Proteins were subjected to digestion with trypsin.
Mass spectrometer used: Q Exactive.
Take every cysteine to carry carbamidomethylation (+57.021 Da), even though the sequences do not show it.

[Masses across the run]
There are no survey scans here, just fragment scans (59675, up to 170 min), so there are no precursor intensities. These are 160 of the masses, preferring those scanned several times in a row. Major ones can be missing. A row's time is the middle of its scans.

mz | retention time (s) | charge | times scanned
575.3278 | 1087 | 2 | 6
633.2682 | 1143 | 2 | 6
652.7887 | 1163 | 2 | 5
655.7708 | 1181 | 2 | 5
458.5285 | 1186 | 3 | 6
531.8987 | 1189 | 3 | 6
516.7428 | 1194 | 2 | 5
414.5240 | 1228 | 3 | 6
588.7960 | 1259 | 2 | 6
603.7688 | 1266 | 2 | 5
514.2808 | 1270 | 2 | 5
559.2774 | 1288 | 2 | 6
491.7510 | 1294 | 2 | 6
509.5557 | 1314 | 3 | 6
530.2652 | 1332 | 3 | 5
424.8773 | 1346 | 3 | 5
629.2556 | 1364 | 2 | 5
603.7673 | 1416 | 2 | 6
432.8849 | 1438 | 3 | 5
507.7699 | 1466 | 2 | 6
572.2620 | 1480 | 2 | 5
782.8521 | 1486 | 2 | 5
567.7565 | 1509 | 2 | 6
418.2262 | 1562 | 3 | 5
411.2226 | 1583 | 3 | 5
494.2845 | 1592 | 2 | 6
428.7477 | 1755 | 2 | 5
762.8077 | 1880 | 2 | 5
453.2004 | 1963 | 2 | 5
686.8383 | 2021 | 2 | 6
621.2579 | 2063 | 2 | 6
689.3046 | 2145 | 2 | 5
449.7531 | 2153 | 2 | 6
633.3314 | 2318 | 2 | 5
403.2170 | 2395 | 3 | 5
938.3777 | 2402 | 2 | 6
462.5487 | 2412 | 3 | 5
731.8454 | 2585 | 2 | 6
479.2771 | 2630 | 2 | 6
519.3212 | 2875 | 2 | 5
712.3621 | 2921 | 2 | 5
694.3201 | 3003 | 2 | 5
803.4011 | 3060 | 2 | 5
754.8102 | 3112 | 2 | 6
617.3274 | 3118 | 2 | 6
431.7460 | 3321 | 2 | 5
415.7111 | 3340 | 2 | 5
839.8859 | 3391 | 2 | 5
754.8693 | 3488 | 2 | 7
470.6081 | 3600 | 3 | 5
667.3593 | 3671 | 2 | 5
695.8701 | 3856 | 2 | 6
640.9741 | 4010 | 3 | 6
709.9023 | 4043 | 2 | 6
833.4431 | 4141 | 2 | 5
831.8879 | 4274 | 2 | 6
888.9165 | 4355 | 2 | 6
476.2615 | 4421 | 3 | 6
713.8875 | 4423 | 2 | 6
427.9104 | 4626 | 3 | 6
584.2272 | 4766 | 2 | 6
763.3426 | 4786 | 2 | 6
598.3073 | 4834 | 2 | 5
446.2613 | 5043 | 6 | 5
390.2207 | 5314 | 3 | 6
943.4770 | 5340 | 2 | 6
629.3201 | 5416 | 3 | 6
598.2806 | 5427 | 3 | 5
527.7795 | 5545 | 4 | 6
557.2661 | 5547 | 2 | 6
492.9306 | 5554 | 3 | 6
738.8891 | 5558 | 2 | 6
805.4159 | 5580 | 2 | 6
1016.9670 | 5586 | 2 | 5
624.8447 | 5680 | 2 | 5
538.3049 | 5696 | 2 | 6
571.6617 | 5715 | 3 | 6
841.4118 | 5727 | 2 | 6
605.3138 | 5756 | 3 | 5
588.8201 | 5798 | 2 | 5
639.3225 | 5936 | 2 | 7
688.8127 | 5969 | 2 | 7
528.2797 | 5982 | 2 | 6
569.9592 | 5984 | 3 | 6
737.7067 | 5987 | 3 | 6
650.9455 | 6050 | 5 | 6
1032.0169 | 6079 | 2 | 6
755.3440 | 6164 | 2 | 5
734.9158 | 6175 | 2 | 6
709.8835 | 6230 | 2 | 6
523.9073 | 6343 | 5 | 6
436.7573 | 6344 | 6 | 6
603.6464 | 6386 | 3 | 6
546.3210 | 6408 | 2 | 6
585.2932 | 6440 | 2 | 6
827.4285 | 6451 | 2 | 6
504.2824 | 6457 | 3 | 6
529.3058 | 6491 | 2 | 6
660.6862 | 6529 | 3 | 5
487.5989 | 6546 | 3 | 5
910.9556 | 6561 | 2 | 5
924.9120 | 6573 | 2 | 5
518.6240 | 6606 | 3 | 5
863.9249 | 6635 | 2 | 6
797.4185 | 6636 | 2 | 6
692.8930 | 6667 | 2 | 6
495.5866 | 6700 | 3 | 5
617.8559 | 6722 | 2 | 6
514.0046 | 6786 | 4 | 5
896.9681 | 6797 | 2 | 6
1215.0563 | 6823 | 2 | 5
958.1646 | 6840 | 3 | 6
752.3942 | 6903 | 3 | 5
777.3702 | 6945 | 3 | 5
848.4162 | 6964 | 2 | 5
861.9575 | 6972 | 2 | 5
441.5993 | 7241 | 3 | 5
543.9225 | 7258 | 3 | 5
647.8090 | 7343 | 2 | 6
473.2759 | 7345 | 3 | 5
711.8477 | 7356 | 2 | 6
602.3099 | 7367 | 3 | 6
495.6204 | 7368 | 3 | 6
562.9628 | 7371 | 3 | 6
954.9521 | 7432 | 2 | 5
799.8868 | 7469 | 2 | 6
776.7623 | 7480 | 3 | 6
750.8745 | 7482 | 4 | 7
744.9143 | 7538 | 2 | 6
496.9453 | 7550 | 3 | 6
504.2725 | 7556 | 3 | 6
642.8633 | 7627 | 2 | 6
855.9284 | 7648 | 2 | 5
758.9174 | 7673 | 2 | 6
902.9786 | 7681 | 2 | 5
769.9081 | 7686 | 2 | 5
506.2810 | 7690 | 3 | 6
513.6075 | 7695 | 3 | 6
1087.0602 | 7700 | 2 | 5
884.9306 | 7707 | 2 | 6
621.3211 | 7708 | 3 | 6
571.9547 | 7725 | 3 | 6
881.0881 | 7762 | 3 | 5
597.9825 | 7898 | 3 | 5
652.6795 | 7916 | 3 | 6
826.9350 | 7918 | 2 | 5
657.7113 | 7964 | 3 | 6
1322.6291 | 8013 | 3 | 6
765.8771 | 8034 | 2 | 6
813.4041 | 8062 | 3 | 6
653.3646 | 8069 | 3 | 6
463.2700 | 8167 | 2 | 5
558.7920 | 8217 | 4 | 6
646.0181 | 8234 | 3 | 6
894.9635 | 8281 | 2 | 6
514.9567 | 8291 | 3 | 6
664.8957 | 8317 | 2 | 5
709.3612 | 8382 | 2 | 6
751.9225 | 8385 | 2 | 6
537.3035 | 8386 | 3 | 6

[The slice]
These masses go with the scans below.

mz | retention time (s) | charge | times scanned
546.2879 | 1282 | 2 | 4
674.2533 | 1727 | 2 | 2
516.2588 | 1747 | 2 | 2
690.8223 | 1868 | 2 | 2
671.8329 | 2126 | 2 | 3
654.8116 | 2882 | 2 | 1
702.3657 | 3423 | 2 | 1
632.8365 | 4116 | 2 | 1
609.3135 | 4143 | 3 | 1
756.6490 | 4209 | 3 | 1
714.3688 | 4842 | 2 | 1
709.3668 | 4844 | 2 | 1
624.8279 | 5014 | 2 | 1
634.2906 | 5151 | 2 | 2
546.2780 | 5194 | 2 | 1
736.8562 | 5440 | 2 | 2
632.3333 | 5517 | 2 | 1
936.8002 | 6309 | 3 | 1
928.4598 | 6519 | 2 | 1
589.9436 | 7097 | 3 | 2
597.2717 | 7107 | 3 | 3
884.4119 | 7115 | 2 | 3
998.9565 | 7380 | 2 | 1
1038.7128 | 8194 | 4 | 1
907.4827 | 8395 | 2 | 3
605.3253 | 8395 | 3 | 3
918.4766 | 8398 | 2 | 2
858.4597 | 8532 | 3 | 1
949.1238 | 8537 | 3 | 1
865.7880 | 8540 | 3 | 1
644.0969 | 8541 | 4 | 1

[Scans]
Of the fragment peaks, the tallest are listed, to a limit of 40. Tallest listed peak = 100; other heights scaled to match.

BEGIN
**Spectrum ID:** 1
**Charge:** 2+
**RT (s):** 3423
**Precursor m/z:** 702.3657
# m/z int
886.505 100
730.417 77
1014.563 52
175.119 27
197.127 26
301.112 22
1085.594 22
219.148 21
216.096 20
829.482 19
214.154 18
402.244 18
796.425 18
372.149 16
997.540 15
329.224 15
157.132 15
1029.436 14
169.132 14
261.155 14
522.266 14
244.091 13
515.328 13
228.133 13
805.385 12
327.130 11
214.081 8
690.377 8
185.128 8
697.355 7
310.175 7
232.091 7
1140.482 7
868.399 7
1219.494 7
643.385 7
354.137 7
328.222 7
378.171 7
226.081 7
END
Top candidate: SGSSAQGVSQINLR
Match confidence: very strong, 99%
Other candidates: none
Matched peaks: 175.119: y_1 | 402.244: y_3 | 515.328: y_4 | 643.385: y_5 | 730.417: y_6 | 829.482: y_7 | 886.505: y_8 | 1014.563: y_9 | 1085.594: y_10 | 232.091: b_3 | 997.540: y_9-NH3 | 214.081: b_3-H2O | 301.112: b_4-H2O | 372.149: b_5-H2O | 216.096: int SQ | 228.133: int IN

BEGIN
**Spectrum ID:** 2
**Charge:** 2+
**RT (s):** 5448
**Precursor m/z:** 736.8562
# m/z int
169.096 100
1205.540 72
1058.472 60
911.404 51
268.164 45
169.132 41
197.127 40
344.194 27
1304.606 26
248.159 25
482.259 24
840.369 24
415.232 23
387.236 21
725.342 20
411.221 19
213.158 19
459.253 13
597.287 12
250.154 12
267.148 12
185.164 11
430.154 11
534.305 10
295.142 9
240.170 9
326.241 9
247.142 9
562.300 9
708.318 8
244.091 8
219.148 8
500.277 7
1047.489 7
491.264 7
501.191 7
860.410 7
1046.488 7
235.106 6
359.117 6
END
Top candidate: APVFFADQDAYTK
Match confidence: very strong, 99%
Other candidates: none
Matched peaks: 248.159: y_2 | 411.221: y_3 | 482.259: y_4 | 597.287: y_5 | 725.342: y_6 | 840.369: y_7 | 911.404: y_8 | 1058.472: y_9 | 1205.540: y_10 | 1304.606: y_11 | 169.096: b_2 | 268.164: b_3 | 415.232: b_4 | 562.300: b_5 | 708.318: y_6-NH3 | 250.154: b_3-H2O | 240.170: a_3 | 387.236: a_4 | 534.305: a_5 | 169.132: int PV-CO | 197.127: int PV | 219.148: int VF-CO | 235.106: int AY | 244.091: int DQ | 247.142: int VF | 267.148: int FF-CO | 295.142: int FF | 344.194: int PVF | 359.117: int DQD | 430.154: int ADQD | 491.264: int PVFF

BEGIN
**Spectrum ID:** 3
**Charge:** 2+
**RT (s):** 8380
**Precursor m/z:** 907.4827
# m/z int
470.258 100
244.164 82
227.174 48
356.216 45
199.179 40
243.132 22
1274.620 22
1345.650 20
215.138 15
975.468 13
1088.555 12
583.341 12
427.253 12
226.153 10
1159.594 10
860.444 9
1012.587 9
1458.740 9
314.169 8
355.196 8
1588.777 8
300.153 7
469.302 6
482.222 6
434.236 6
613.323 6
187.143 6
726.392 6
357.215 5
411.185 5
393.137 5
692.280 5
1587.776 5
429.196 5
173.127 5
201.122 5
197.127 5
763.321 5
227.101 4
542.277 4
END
Top candidate: ILELADALDNYIPEPK
Match confidence: very strong, 99%
Other candidates: none
Matched peaks: 244.164: y_2 | 470.258: y_4 | 583.341: y_5 | 860.444: y_7 | 975.468: y_8 | 1088.555: y_9 | 1159.594: y_10 | 1274.620: y_11 | 1345.650: y_12 | 1458.740: y_13 | 1587.776: y_14 | 227.174: b_2 | 356.216: b_3 | 469.302: b_4 | 726.392: b_7 | 226.153: y_2-H2O | 355.196: y_3-H2O | 199.179: a_2 | 215.138: int LE-CO | 227.101: int PE | 243.132: int LE | 300.153: int LAD | 314.169: int ELA | 393.137: int DNY | 427.253: int LELA | 429.196: int ELAD | 1588.777: y_14 isotope

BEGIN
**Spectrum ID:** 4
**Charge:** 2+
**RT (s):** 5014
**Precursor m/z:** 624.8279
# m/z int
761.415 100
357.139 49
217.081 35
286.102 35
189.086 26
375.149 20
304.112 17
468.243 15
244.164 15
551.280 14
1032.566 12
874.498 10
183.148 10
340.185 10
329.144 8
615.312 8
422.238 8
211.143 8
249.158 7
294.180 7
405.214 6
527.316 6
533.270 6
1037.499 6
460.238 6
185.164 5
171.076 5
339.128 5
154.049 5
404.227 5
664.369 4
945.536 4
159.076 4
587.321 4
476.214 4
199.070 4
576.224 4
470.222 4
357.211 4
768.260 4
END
Top candidate: SESAIPIEQFK
Match confidence: very strong, 99%
Other candidates: none
Matched peaks: 294.180: y_2 | 422.238: y_3 | 551.280: y_4 | 664.369: y_5 | 761.415: y_6 | 874.498: y_7 | 945.536: y_8 | 1032.566: y_9 | 217.081: b_2 | 304.112: b_3 | 375.149: b_4 | 404.227: y_3-H2O | 405.214: y_3-NH3 | 533.270: y_4-H2O | 199.070: b_2-H2O | 286.102: b_3-H2O | 357.139: b_4-H2O | 470.222: b_5-H2O | 189.086: a_2 | 159.076: int SA | 183.148: int IP-CO | 211.143: int IP | 340.185: int PIE | 468.243: int PIEQ | 615.312: int PIEQF

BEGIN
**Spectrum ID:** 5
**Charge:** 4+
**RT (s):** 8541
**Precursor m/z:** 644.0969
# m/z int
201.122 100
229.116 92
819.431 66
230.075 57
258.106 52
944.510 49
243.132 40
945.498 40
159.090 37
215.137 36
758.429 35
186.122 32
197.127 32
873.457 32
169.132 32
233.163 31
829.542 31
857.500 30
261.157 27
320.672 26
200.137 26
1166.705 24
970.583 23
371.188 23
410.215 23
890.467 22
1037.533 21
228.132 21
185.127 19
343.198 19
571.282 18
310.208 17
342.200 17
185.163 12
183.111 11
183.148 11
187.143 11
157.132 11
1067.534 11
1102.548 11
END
Top candidate: AADLVDALKGDGPLTVFAPTNAAFAK
Match confidence: weak, 60%
Other candidates: none
Matched peaks: 183.111: y_3^2 | 819.431: y_8 | 410.215: y_8^2 | 890.467: y_9 | 1037.533: y_10 | 258.106: b_3 | 371.188: b_4 | 200.137: y_2-H2O | 201.122: y_2-NH3 | 230.075: int GDG

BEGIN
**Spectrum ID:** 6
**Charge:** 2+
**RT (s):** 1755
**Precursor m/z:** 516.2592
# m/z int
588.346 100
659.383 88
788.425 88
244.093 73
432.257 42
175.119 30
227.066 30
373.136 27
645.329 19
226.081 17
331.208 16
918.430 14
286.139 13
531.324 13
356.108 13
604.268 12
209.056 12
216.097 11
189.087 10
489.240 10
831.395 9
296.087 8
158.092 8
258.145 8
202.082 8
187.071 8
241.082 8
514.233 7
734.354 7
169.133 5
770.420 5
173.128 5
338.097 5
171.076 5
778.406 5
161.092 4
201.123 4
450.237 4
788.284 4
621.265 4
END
Top candidate: DQEAGVTGVR
Match confidence: very strong, 99%
Other candidates: none
Matched peaks: 175.119: y_1 | 331.208: y_3 | 432.257: y_4 | 531.324: y_5 | 588.346: y_6 | 659.383: y_7 | 788.425: y_8 | 244.093: b_2 | 373.136: b_3 | 158.092: y_1-NH3 | 770.420: y_8-H2O | 450.237: y_9-NH3^2 | 226.081: b_2-H2O | 227.066: b_2-NH3 | 356.108: b_3-NH3 | 216.097: a_2 | 173.128: int VT-CO | 201.123: int VT | 258.145: int GVT

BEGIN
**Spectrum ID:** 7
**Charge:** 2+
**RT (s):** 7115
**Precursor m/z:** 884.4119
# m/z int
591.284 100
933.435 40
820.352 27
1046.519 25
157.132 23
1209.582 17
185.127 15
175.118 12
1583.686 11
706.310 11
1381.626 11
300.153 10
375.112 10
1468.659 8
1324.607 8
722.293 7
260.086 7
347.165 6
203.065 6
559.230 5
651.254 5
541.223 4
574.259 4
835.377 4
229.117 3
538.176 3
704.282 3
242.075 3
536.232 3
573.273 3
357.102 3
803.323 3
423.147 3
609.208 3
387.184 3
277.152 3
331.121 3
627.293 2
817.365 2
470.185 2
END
Top candidate: ALDSGDYLLNDPFGDR
Match confidence: very strong, 99%
Other candidates: none
Matched peaks: 175.118: y_1 | 347.165: y_3 | 591.284: y_5 | 706.310: y_6 | 820.352: y_7 | 933.435: y_8 | 1046.519: y_9 | 1209.582: y_10 | 1324.607: y_11 | 1381.626: y_12 | 1468.659: y_13 | 1583.686: y_14 | 185.127: b_2 | 300.153: b_3 | 387.184: b_4 | 559.230: b_6 | 722.293: b_7 | 835.377: b_8 | 573.273: y_5-H2O | 574.259: y_5-NH3 | 803.323: y_7-NH3 | 541.223: b_6-H2O | 704.282: b_7-H2O | 817.365: b_8-H2O | 157.132: a_2 | 203.065: int DS | 229.117: int LD | 242.075: int DSG-H2O | 260.086: int DSG | 277.152: int YL | 375.112: int DSGD | 423.147: int SGDY

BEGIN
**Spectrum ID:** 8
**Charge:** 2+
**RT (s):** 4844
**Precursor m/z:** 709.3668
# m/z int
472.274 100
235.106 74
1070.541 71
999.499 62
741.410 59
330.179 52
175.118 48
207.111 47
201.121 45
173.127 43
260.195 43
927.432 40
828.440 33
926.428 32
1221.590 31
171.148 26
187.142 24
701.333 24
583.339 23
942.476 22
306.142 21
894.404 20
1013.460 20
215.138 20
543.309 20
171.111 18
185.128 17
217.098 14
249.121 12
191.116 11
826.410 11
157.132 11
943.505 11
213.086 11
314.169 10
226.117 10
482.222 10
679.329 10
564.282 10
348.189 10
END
Top candidate: FSIAGNSPTAPDLK
Match confidence: very strong, 99%
Other candidates: none
Matched peaks: 260.195: y_2 | 472.274: y_4 | 543.309: y_5 | 741.410: y_7 | 828.440: y_8 | 942.476: y_9 | 999.499: y_10 | 1070.541: y_11 | 235.106: b_2 | 348.189: b_3 | 217.098: b_2-H2O | 330.179: b_3-H2O | 207.111: a_2 | 157.132: int IA-CO | 173.127: int SI-CO | 185.128: int IA | 201.121: int SI | 213.086: int PD | 482.222: int PTAPD

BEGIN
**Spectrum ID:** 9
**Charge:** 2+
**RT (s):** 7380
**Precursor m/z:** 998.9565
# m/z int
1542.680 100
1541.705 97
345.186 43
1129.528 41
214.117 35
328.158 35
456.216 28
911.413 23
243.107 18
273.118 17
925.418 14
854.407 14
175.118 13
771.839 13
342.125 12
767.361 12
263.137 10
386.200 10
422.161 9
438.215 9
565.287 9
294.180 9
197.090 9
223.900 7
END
Top candidate: VNNQPEDAGFASAMAEAFK
Match confidence: strong, 90%
Other candidates: none
Matched peaks: 294.180: y_2 | 565.287: y_5 | 767.361: y_7 | 854.407: y_8 | 1129.528: y_11 | 1541.705: y_15 | 214.117: b_2 | 328.158: b_3 | 456.216: b_4 | 925.418: b_9 | 197.090: b_2-NH3 | 438.215: b_4-H2O | 243.107: int NQ | 342.125: int PED

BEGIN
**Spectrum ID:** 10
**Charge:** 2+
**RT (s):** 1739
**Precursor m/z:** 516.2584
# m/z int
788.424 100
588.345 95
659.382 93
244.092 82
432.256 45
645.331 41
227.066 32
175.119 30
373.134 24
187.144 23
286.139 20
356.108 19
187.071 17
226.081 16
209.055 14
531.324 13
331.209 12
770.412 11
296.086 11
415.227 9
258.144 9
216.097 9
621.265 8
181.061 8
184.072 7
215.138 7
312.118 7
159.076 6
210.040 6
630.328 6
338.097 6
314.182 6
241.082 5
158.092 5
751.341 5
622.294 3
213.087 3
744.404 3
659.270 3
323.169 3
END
The same precursor as scan 6 and at about the same time. Shared peaks include scan 6's b_3, y_1, y_3, y_4, y_5, y_6, y_7 and y_8.
Top candidate: DQEAGVTGVR
Match confidence: very strong, 99%
Other candidates: none
Matched peaks: 175.119: y_1 | 331.209: y_3 | 432.256: y_4 | 531.324: y_5 | 588.345: y_6 | 659.382: y_7 | 788.424: y_8 | 244.092: b_2 | 373.134: b_3 | 158.092: y_1-NH3 | 314.182: y_3-NH3 | 415.227: y_4-NH3 | 770.412: y_8-H2O | 226.081: b_2-H2O | 227.066: b_2-NH3 | 356.108: b_3-NH3 | 216.097: a_2 | 159.076: int TG | 258.144: int GVT

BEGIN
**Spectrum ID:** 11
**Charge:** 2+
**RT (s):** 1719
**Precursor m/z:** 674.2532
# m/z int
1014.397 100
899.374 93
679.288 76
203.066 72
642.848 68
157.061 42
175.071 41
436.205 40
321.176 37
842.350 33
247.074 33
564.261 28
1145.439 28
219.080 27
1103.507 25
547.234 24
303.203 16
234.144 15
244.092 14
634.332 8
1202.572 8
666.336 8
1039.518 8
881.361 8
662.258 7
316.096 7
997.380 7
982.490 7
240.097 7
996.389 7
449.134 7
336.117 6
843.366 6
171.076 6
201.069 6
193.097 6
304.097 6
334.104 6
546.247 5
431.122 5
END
Top candidate: SDMDGYDQDSSK
Match confidence: very strong, 99%
Other candidates: none
Matched peaks: 234.144: y_2 | 321.176: y_3 | 436.205: y_4 | 564.261: y_5 | 679.288: y_6 | 842.350: y_7 | 899.374: y_8 | 1014.397: y_9 | 1145.439: y_10 | 203.066: b_2 | 334.104: b_3 | 449.134: b_4 | 546.247: y_5-H2O | 547.234: y_5-NH3 | 662.258: y_6-NH3 | 881.361: y_8-H2O | 996.389: y_9-H2O | 997.380: y_9-NH3 | 316.096: b_3-H2O | 431.122: b_4-H2O | 175.071: a_2 | 219.080: int DM-CO | 244.092: int DQ | 247.074: int DM | 304.097: int MDG | 336.117: int DGY

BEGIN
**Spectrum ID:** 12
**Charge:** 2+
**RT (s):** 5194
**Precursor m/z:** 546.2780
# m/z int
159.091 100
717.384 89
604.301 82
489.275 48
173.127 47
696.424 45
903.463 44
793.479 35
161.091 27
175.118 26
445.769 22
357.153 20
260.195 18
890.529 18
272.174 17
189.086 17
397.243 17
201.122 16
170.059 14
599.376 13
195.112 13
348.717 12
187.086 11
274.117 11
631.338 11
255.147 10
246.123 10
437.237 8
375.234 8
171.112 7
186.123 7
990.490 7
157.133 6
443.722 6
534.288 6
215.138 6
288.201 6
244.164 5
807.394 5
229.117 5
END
Top candidate: TSWLDNSLR
Match confidence: very strong, 99%
Other candidates: none
Matched peaks: 175.118: y_1 | 288.201: y_2 | 375.234: y_3 | 489.275: y_4 | 604.301: y_5 | 717.384: y_6 | 903.463: y_7 | 990.490: y_8 | 189.086: b_2 | 443.722: y_7-NH3^2 | 357.153: b_3-H2O | 161.091: a_2 | 173.127: int SL-CO | 201.122: int SL | 229.117: int LD | 246.123: int SW-CO | 274.117: int SW | 159.091: W immonium

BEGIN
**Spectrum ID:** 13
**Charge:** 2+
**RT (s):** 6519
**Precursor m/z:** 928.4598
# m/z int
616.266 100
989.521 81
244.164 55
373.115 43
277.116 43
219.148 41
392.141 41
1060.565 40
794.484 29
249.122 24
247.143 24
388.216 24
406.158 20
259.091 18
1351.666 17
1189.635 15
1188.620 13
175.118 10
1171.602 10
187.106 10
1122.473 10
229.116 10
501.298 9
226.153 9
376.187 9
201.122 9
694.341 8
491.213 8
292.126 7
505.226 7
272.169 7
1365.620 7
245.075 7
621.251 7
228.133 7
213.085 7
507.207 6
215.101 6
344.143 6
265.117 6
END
Top candidate: VFEEYQAPYIDLSGPK
Match confidence: very strong, 99%
Other candidates: none
Matched peaks: 244.164: y_2 | 388.216: y_4 | 501.298: y_5 | 989.521: y_9 | 1060.565: y_10 | 1188.620: y_11 | 1351.666: y_12 | 247.143: b_2 | 376.187: b_3 | 505.226: b_4 | 226.153: y_2-H2O | 1171.602: y_11-NH3 | 219.148: a_2 | 201.122: int LS | 229.116: int ID | 249.122: int FE-CO | 259.091: int EE | 277.116: int FE | 292.126: int YQ | 406.158: int FEE

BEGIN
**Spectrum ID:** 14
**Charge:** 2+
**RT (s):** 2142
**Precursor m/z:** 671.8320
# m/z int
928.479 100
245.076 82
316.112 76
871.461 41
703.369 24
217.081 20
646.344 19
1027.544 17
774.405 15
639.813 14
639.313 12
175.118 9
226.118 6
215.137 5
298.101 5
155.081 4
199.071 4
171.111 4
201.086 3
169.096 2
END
Top candidate: DEAVGPAGPTTATR
Match confidence: very strong, 99%
Other candidates: none
Matched peaks: 175.118: y_1 | 646.344: y_6 | 703.369: y_7 | 774.405: y_8 | 871.461: y_9 | 928.479: y_10 | 1027.544: y_11 | 245.076: b_2 | 316.112: b_3 | 298.101: b_3-H2O | 217.081: a_2 | 155.081: int GP | 169.096: int PA | 171.111: int AV | 201.086: int EA | 226.118: int GPA

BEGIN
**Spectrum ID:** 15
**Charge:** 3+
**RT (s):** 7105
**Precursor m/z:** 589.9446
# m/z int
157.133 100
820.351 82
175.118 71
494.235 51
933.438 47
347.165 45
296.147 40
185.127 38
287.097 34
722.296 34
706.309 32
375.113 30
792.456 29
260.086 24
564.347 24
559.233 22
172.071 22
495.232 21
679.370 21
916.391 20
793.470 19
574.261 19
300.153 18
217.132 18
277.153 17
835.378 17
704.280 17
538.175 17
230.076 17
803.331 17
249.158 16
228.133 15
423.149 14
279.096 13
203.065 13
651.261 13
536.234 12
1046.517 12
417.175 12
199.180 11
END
Same neutral mass as scan 7, in a different charge state and at about the same time. The peaks in common include that scan's b_7, b_8, y_1, y_3, y_6, y_7, y_8 and y_9.
Top candidate: ALDSGDYLLNDPFGDR
Match confidence: very strong, 99%
Other candidates: none
Matched peaks: 175.118: y_1 | 347.165: y_3 | 494.235: y_4 | 296.147: y_5^2 | 706.309: y_6 | 820.351: y_7 | 933.438: y_8 | 1046.517: y_9 | 185.127: b_2 | 300.153: b_3 | 559.233: b_6 | 722.296: b_7 | 835.378: b_8 | 574.261: y_5-NH3 | 803.331: y_7-NH3 | 704.280: b_7-H2O | 157.133: a_2 | 203.065: int DS | 228.133: int LN | 230.076: int ND | 249.158: int YL-CO | 260.086: int DSG | 277.153: int YL | 279.096: int DY | 375.113: int DSGD | 417.175: int DPFG | 423.149: int SGDY

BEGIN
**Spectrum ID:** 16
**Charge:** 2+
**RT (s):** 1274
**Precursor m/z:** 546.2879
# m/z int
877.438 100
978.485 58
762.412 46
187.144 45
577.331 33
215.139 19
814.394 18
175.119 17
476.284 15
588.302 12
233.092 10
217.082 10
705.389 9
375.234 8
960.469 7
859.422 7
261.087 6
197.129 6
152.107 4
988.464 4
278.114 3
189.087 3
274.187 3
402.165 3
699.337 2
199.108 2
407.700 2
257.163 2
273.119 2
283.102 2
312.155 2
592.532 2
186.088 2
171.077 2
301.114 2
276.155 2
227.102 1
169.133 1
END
Top candidate: ITDGQTTTVR
Match confidence: very strong, 99%
Other candidates: none
Matched peaks: 175.119: y_1 | 274.187: y_2 | 375.234: y_3 | 476.284: y_4 | 577.331: y_5 | 705.389: y_6 | 762.412: y_7 | 877.438: y_8 | 978.485: y_9 | 215.139: b_2 | 257.163: y_2-NH3 | 859.422: y_8-H2O | 960.469: y_9-H2O | 197.129: b_2-H2O | 312.155: b_3-H2O | 699.337: b_7-H2O | 187.144: a_2 | 186.088: int GQ | 189.087: int TD-CO | 217.082: int TD | 301.114: int DGQ | 402.165: int TDGQ

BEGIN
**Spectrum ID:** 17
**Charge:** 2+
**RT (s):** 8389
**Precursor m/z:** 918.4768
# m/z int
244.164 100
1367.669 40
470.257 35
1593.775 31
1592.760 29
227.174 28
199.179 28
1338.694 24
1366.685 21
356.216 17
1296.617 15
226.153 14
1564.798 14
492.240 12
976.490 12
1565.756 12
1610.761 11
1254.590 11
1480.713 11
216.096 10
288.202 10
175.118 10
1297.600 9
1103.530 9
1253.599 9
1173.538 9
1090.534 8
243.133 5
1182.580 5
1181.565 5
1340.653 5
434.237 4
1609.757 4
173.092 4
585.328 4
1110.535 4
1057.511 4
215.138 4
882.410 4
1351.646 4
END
Compared with scan 3, this peptide measures about 21.99 Da heavier. Recurring here: scan 3's b_2, b_3, y_2 and y_4. Moved by the same mass: that scan's y_9 to 1110.535, y_10 to 1181.565, y_11 to 1296.617, y_13 to 1480.713, y_14 to 1609.757.
Top candidate: ILELADALDNYIPEPK with a sodium ion in place of a proton (+21.982 Da) (unlocalised)
Match confidence: strong, 90%
Other candidates: none
Matched peaks: 244.164: y_2 | 470.257: y_4 | 1110.535: y_9 | 1181.565: y_10 | 1296.617: y_11 | 1480.713: y_13 | 1609.757: y_14 | 227.174: b_2 | 356.216: b_3 | 976.490: b_9 | 1090.534: b_10 | 1253.599: b_11 | 1366.685: b_12 | 1592.760: b_14 | 226.153: y_2-H2O | 199.179: a_2 | 215.138: int LE-CO | 243.133: int LE | 1593.775: b_14 isotope

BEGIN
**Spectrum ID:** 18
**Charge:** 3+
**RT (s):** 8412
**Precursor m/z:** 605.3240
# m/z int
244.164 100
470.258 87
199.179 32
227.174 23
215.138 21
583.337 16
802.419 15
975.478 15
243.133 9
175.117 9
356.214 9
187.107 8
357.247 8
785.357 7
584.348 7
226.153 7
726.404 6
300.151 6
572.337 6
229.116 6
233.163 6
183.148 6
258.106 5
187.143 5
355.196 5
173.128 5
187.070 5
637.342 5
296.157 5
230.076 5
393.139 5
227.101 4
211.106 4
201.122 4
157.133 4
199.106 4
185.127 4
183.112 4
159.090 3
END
The same neutral mass as scan 3, in a different charge state. Recurring here: scan 3's b_2, b_3, b_7, y_2, y_4, y_5 and y_8.
Top candidate: ILELADALDNYIPEPK
Match confidence: very strong, 99%
Other candidates: none
Matched peaks: 244.164: y_2 | 187.107: y_3^2 | 470.258: y_4 | 583.337: y_5 | 975.478: y_8 | 227.174: b_2 | 356.214: b_3 | 726.404: b_7 | 226.153: y_2-H2O | 355.196: y_3-H2O | 637.342: b_6-H2O | 199.179: a_2 | 157.133: int LA-CO | 185.127: int LA | 187.070: int AD | 199.106: int PE-CO | 201.122: int LD-CO | 215.138: int LE-CO | 227.101: int PE | 229.116: int LD | 230.076: int DN | 243.133: int LE | 258.106: int ADA | 300.151: int LAD | 393.139: int DNY

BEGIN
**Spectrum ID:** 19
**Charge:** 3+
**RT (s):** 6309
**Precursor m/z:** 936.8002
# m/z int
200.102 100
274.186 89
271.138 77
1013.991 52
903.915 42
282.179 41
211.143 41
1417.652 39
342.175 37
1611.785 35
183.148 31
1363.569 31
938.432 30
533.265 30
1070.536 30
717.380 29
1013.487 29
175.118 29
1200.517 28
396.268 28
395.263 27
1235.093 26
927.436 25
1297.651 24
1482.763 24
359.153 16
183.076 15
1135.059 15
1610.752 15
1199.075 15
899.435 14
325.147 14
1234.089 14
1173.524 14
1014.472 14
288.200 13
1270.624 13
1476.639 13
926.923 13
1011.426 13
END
Top candidate: AQAAAQEITQSVENASGHNAIALSGDVR
Match confidence: strong, 90%
Other candidates: none
Matched peaks: 175.118: y_1 | 274.186: y_2 | 533.265: y_5 | 717.380: y_7 | 1013.487: y_20^2 | 200.102: b_2 | 271.138: b_3 | 342.175: b_4 | 183.076: b_2-NH3 | 325.147: b_4-NH3 | 359.153: int SGDV | 1013.991: y_20^2 isotope

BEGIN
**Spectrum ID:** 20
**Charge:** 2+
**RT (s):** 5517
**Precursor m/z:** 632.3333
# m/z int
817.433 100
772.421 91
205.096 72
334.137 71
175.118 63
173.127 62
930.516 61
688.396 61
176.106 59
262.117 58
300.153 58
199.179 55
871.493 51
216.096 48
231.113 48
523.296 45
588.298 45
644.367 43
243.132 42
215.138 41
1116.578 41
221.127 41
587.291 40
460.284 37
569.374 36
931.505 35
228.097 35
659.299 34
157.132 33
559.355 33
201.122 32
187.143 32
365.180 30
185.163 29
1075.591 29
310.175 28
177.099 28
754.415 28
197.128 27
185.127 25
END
Top candidate: FGEIEEVALTR
Match confidence: very strong, 99%
Other candidates: none
Matched peaks: 175.118: y_1 | 460.284: y_4 | 559.355: y_5 | 688.396: y_6 | 817.433: y_7 | 930.516: y_8 | 1116.578: y_10 | 205.096: b_2 | 334.137: b_3 | 177.099: a_2 | 300.153: int GEI

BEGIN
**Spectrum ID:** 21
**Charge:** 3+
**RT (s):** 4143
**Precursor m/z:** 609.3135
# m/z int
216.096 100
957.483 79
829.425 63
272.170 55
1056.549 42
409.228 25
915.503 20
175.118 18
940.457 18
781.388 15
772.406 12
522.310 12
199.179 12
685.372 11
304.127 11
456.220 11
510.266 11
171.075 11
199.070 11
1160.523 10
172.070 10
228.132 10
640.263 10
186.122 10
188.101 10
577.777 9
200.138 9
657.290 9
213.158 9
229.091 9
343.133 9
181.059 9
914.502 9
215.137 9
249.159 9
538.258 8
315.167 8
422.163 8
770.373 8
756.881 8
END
Top candidate: TNVGGNNLVQGSYLHPR
Match confidence: very strong, 99%
Other candidates: none
Matched peaks: 175.118: y_1 | 272.170: y_2 | 409.228: y_3 | 522.310: y_4 | 685.372: y_5 | 772.406: y_6 | 829.425: y_7 | 957.483: y_8 | 1056.549: y_9 | 216.096: b_2 | 315.167: b_3 | 657.290: b_7 | 770.373: b_8 | 940.457: y_8-NH3 | 199.070: b_2-NH3 | 640.263: b_7-NH3 | 188.101: a_2 | 172.070: int GN | 200.138: int NL-CO | 213.158: int LV | 228.132: int NL | 229.091: int NN | 343.133: int GGNN

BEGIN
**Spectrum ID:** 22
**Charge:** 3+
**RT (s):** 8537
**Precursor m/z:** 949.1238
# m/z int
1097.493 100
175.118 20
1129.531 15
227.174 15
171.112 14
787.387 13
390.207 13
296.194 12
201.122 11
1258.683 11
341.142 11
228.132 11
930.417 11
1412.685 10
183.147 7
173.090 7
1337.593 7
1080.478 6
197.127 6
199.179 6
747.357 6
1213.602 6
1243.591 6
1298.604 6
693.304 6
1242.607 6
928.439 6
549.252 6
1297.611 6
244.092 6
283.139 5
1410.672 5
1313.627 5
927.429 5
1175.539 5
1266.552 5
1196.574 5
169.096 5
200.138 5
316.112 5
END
Top candidate: TAEDYLGEEVTGAVITVPAYFNDSQR
Match confidence: strong, 90%
Other candidates: none
Matched peaks: 175.118: y_1 | 390.207: y_3 | 1097.493: y_9 | 549.252: y_9^2 | 1297.611: y_11 | 173.090: b_2 | 693.304: b_6 | 169.096: int PA | 171.112: int LG | 197.127: int VP | 201.122: int VT | 228.132: int GAV | 316.112: int AED | 1298.604: y_11 isotope

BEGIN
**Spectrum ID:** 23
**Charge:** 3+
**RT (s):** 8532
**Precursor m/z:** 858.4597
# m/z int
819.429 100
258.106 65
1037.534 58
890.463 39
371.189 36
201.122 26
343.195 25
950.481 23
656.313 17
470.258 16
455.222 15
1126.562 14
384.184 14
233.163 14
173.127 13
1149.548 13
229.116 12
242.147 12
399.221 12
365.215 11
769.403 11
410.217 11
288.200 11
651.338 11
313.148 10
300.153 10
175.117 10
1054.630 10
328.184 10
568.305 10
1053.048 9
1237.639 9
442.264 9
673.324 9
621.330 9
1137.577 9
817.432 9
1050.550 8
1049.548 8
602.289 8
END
Top candidate: AADLVDALKGDGPLTVFAPTNAAFAK
Match confidence: strong, 90%
Other candidates: none
Matched peaks: 365.215: y_3 | 621.330: y_6 | 819.429: y_8 | 410.217: y_8^2 | 890.463: y_9 | 1037.534: y_10 | 1237.639: y_12 | 258.106: b_3 | 371.189: b_4 | 470.258: b_5 | 656.313: b_7 | 769.403: b_8 | 1126.562: b_12 | 201.122: y_2-NH3 | 343.195: a_4 | 442.264: a_5 | 229.116: int DL | 300.153: int ADL | 313.148: int PTN | 328.184: int DLV | 384.184: int APTN | 399.221: int ADLV | 455.222: int PTNAA | 602.289: int PTNAAF

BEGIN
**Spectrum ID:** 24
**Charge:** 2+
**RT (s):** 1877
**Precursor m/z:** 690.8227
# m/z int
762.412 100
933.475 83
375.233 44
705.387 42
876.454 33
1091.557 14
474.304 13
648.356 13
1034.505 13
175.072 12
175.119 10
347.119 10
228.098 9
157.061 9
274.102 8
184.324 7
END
Top candidate: SSDGTGNGGSSVSLR
Match confidence: very strong, 99%
Other candidates: none
Matched peaks: 175.119: y_1 | 375.233: y_3 | 474.304: y_4 | 648.356: y_6 | 705.387: y_7 | 762.412: y_8 | 876.454: y_9 | 933.475: y_10 | 1034.505: y_11 | 1091.557: y_12 | 175.072: b_2 | 347.119: b_4 | 157.061: b_2-H2O | 274.102: int DGT

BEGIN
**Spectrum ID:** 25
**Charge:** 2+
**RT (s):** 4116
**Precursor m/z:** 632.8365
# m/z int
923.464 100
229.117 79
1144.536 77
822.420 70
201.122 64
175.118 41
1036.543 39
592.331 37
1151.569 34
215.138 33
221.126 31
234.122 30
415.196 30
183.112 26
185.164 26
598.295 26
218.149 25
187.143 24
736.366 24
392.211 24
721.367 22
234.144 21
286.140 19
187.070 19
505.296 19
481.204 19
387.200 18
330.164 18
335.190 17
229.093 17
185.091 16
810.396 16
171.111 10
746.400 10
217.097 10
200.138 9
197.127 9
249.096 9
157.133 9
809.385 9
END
Top candidate: IDITTESLGTSK
Match confidence: very strong, 99%
Other candidates: none
Matched peaks: 234.144: y_2 | 335.190: y_3 | 392.211: y_4 | 505.296: y_5 | 592.331: y_6 | 721.367: y_7 | 822.420: y_8 | 923.464: y_9 | 1036.543: y_10 | 1151.569: y_11 | 229.117: b_2 | 201.122: a_2 | 171.111: int LG | 187.143: int IT-CO | 197.127: int IT-H2O | 215.138: int IT | 330.164: int DIT

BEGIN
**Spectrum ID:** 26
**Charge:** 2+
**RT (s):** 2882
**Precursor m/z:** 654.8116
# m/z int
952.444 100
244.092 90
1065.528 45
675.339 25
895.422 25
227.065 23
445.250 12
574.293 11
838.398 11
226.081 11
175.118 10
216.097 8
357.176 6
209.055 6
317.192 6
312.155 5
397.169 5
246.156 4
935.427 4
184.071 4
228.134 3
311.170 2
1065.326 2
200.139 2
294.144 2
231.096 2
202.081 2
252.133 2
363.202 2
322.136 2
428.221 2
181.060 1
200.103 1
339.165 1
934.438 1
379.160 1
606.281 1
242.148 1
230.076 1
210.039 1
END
Top candidate: DQLGGYTEQAAR
Match confidence: very strong, 99%
Other candidates: none
Matched peaks: 175.118: y_1 | 246.156: y_2 | 317.192: y_3 | 445.250: y_4 | 574.293: y_5 | 675.339: y_6 | 838.398: y_7 | 895.422: y_8 | 952.444: y_9 | 1065.528: y_10 | 244.092: b_2 | 357.176: b_3 | 428.221: y_4-NH3 | 934.438: y_9-H2O | 935.427: y_9-NH3 | 226.081: b_2-H2O | 227.065: b_2-NH3 | 339.165: b_3-H2O | 397.169: b_4-NH3 | 216.097: a_2 | 200.103: int QA | 228.134: int LGG | 231.096: int TE | 242.148: int QL | 322.136: int GYT | 379.160: int GGYT

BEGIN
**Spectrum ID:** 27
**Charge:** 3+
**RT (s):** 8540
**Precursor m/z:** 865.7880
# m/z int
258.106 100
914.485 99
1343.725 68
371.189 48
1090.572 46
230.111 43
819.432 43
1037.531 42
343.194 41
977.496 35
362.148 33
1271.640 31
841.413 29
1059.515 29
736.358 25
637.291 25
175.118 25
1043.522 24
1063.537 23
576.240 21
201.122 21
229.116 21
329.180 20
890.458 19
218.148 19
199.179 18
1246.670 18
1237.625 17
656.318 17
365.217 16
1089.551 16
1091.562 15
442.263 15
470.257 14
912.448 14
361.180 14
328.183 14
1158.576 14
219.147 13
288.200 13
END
Top candidate: AADLVDALKGDGPLTVFAPTNAAFAK + a sodium ion in place of a proton (+21.982 Da) (site open)
Match confidence: weak, 40%
Other candidates: none
Matched peaks: 218.148: y_2 | 365.217: y_3 | 819.432: y_8 | 890.458: y_9 | 1037.531: y_10 | 1063.537: y_21^2 | 258.106: b_3 | 371.189: b_4 | 470.257: b_5 | 656.318: b_7 | 201.122: y_2-NH3 | 841.413: y_17-NH3^2 | 230.111: a_3 | 343.194: a_4 | 442.263: a_5 | 328.183: int DLV

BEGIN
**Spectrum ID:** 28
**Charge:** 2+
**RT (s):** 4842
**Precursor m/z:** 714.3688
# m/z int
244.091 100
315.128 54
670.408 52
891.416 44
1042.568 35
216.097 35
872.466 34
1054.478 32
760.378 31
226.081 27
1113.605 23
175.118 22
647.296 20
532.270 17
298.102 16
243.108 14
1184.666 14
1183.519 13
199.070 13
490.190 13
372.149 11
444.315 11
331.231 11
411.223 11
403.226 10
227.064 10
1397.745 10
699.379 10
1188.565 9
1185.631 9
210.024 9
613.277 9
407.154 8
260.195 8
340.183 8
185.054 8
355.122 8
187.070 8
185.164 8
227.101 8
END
Top candidate: NEAAGISDPELALK
Match confidence: very strong, 99%
Other candidates: none
Matched peaks: 260.195: y_2 | 331.231: y_3 | 444.315: y_4 | 670.408: y_6 | 872.466: y_8 | 1042.568: y_10 | 1113.605: y_11 | 244.091: b_2 | 315.128: b_3 | 226.081: b_2-H2O | 227.064: b_2-NH3 | 298.102: b_3-NH3 | 216.097: a_2 | 227.101: int PE | 340.183: int PEL | 411.223: int PELA

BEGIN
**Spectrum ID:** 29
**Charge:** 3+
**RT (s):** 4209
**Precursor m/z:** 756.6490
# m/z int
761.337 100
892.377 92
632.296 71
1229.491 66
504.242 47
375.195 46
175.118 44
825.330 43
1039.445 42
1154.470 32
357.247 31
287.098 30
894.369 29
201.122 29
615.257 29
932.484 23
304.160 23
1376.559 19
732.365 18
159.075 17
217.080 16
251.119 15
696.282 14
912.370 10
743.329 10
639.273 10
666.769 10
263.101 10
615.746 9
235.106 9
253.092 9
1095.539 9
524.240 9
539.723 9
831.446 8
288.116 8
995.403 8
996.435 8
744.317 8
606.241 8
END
Top candidate: TGEVHDGESTTDFMEQEAER
Match confidence: very strong, 99%
Other candidates: none
Matched peaks: 175.118: y_1 | 304.160: y_2 | 375.195: y_3 | 504.242: y_4 | 632.296: y_5 | 761.337: y_6 | 892.377: y_7 | 1039.445: y_8 | 1154.470: y_9 | 159.075: b_2 | 288.116: b_3 | 524.240: b_5 | 639.273: b_6 | 696.282: b_7 | 825.330: b_8 | 912.370: b_9 | 1229.491: b_12 | 615.257: b_12^2 | 1376.559: b_13 | 743.329: y_6-H2O | 744.317: y_6-NH3 | 894.369: b_9-H2O | 995.403: b_10-H2O | 606.241: b_12-H2O^2 | 217.080: int ES | 235.106: int DF-CO | 253.092: int HD | 263.101: int DF

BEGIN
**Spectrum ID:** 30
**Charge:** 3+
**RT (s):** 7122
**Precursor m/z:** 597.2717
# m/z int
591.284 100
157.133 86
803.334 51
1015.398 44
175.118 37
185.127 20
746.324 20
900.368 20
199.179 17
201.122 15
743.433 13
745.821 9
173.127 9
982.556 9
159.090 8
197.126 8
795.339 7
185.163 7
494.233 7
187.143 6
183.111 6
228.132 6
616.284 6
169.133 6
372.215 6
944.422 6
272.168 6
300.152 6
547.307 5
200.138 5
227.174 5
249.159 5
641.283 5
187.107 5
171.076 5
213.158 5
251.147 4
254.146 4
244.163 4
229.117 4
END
Top candidate: ALDSGDYLLNDPFGDR + a sodium ion in place of a proton (+21.982 Da) (site open)
Match confidence: weak, 40%
Other candidates: none
Matched peaks: 175.118: y_1 | 494.233: y_4 | 591.284: y_5 | 616.284: y_10^2 | 745.821: y_13^2 | 803.334: y_14^2 | 185.127: b_2 | 300.152: b_3 | 157.133: a_2 | 199.179: int LL-CO | 200.138: int LN-CO | 201.122: int LD-CO | 227.174: int LL | 228.132: int LN | 229.117: int LD

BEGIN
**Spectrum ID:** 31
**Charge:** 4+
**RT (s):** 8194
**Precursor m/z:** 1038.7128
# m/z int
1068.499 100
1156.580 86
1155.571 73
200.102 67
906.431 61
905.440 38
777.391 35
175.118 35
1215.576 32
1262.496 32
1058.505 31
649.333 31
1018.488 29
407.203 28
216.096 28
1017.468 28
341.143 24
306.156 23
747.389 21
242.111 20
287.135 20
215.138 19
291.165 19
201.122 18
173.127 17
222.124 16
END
Top candidate: GAASPSFNELFM[Oxidation]SADNANHPFADDPTSQFYQQELTMR at M+1
Match confidence: moderate, 75%
Other candidates: none
Matched peaks: 175.118: y_1 | 306.156: y_2 | 407.203: y_3 | 649.333: y_5 | 777.391: y_6 | 905.440: y_7 | 1068.499: y_8 | 1215.576: y_9 | 200.102: b_3 | 287.135: b_4 | 215.138: int LT | 216.096: int SQ

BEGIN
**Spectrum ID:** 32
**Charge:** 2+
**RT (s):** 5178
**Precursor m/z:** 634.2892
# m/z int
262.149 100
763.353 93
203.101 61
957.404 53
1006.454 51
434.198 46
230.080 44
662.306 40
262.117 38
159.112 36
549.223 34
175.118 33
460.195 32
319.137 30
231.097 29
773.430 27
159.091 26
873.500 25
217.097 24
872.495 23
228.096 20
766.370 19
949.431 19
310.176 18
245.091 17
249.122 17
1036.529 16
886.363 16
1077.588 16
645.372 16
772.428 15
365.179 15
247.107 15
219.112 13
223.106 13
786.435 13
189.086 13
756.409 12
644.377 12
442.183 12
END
Top candidate: FNGWTLDGDSR
Match confidence: very strong, 99%
Other candidates: none
Matched peaks: 175.118: y_1 | 262.149: y_2 | 434.198: y_4 | 549.223: y_5 | 662.306: y_6 | 763.353: y_7 | 949.431: y_8 | 1006.454: y_9 | 262.117: b_2 | 319.137: b_3 | 245.091: b_2-NH3 | 159.091: W immonium

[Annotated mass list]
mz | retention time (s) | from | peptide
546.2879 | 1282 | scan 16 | ITDGQTTTVR
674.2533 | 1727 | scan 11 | SDMDGYDQDSSK
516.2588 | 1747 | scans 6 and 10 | DQEAGVTGVR
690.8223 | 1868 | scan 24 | SSDGTGNGGSSVSLR
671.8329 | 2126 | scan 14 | DEAVGPAGPTTATR
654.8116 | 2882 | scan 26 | DQLGGYTEQAAR
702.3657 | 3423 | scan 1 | SGSSAQGVSQINLR
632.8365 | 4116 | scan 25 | IDITTESLGTSK
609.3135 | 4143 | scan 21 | TNVGGNNLVQGSYLHPR
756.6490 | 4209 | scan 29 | TGEVHDGESTTDFMEQEAER
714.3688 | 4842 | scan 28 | NEAAGISDPELALK
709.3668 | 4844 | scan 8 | FSIAGNSPTAPDLK
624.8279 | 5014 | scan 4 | SESAIPIEQFK
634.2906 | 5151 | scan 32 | FNGWTLDGDSR
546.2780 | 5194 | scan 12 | TSWLDNSLR
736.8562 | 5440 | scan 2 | APVFFADQDAYTK
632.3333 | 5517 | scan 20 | FGEIEEVALTR
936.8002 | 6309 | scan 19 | AQAAAQEITQSVENASGHNAIALSGDVR
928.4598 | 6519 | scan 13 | VFEEYQAPYIDLSGPK
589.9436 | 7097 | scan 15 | ALDSGDYLLNDPFGDR
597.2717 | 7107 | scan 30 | ALDSGDYLLNDPFGDR with a sodium ion in place of a proton (+21.982 Da); the site is not settled (only a guess)
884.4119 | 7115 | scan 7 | ALDSGDYLLNDPFGDR
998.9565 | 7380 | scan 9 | VNNQPEDAGFASAMAEAFK
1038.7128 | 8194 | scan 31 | GAASPSFNELFM[Oxidation]SADNANHPFADDPTSQFYQQELTMR at M+1 (uncertain)
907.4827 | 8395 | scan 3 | ILELADALDNYIPEPK
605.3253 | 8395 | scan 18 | ILELADALDNYIPEPK
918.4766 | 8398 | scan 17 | ILELADALDNYIPEPK plus a sodium ion in place of a proton (+21.982 Da), site not determined
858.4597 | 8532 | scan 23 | AADLVDALKGDGPLTVFAPTNAAFAK
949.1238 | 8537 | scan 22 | TAEDYLGEEVTGAVITVPAYFNDSQR
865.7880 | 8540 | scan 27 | AADLVDALKGDGPLTVFAPTNAAFAK with a sodium ion in place of a proton (+21.982 Da) (unlocalised) (only a guess)
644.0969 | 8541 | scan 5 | AADLVDALKGDGPLTVFAPTNAAFAK (uncertain)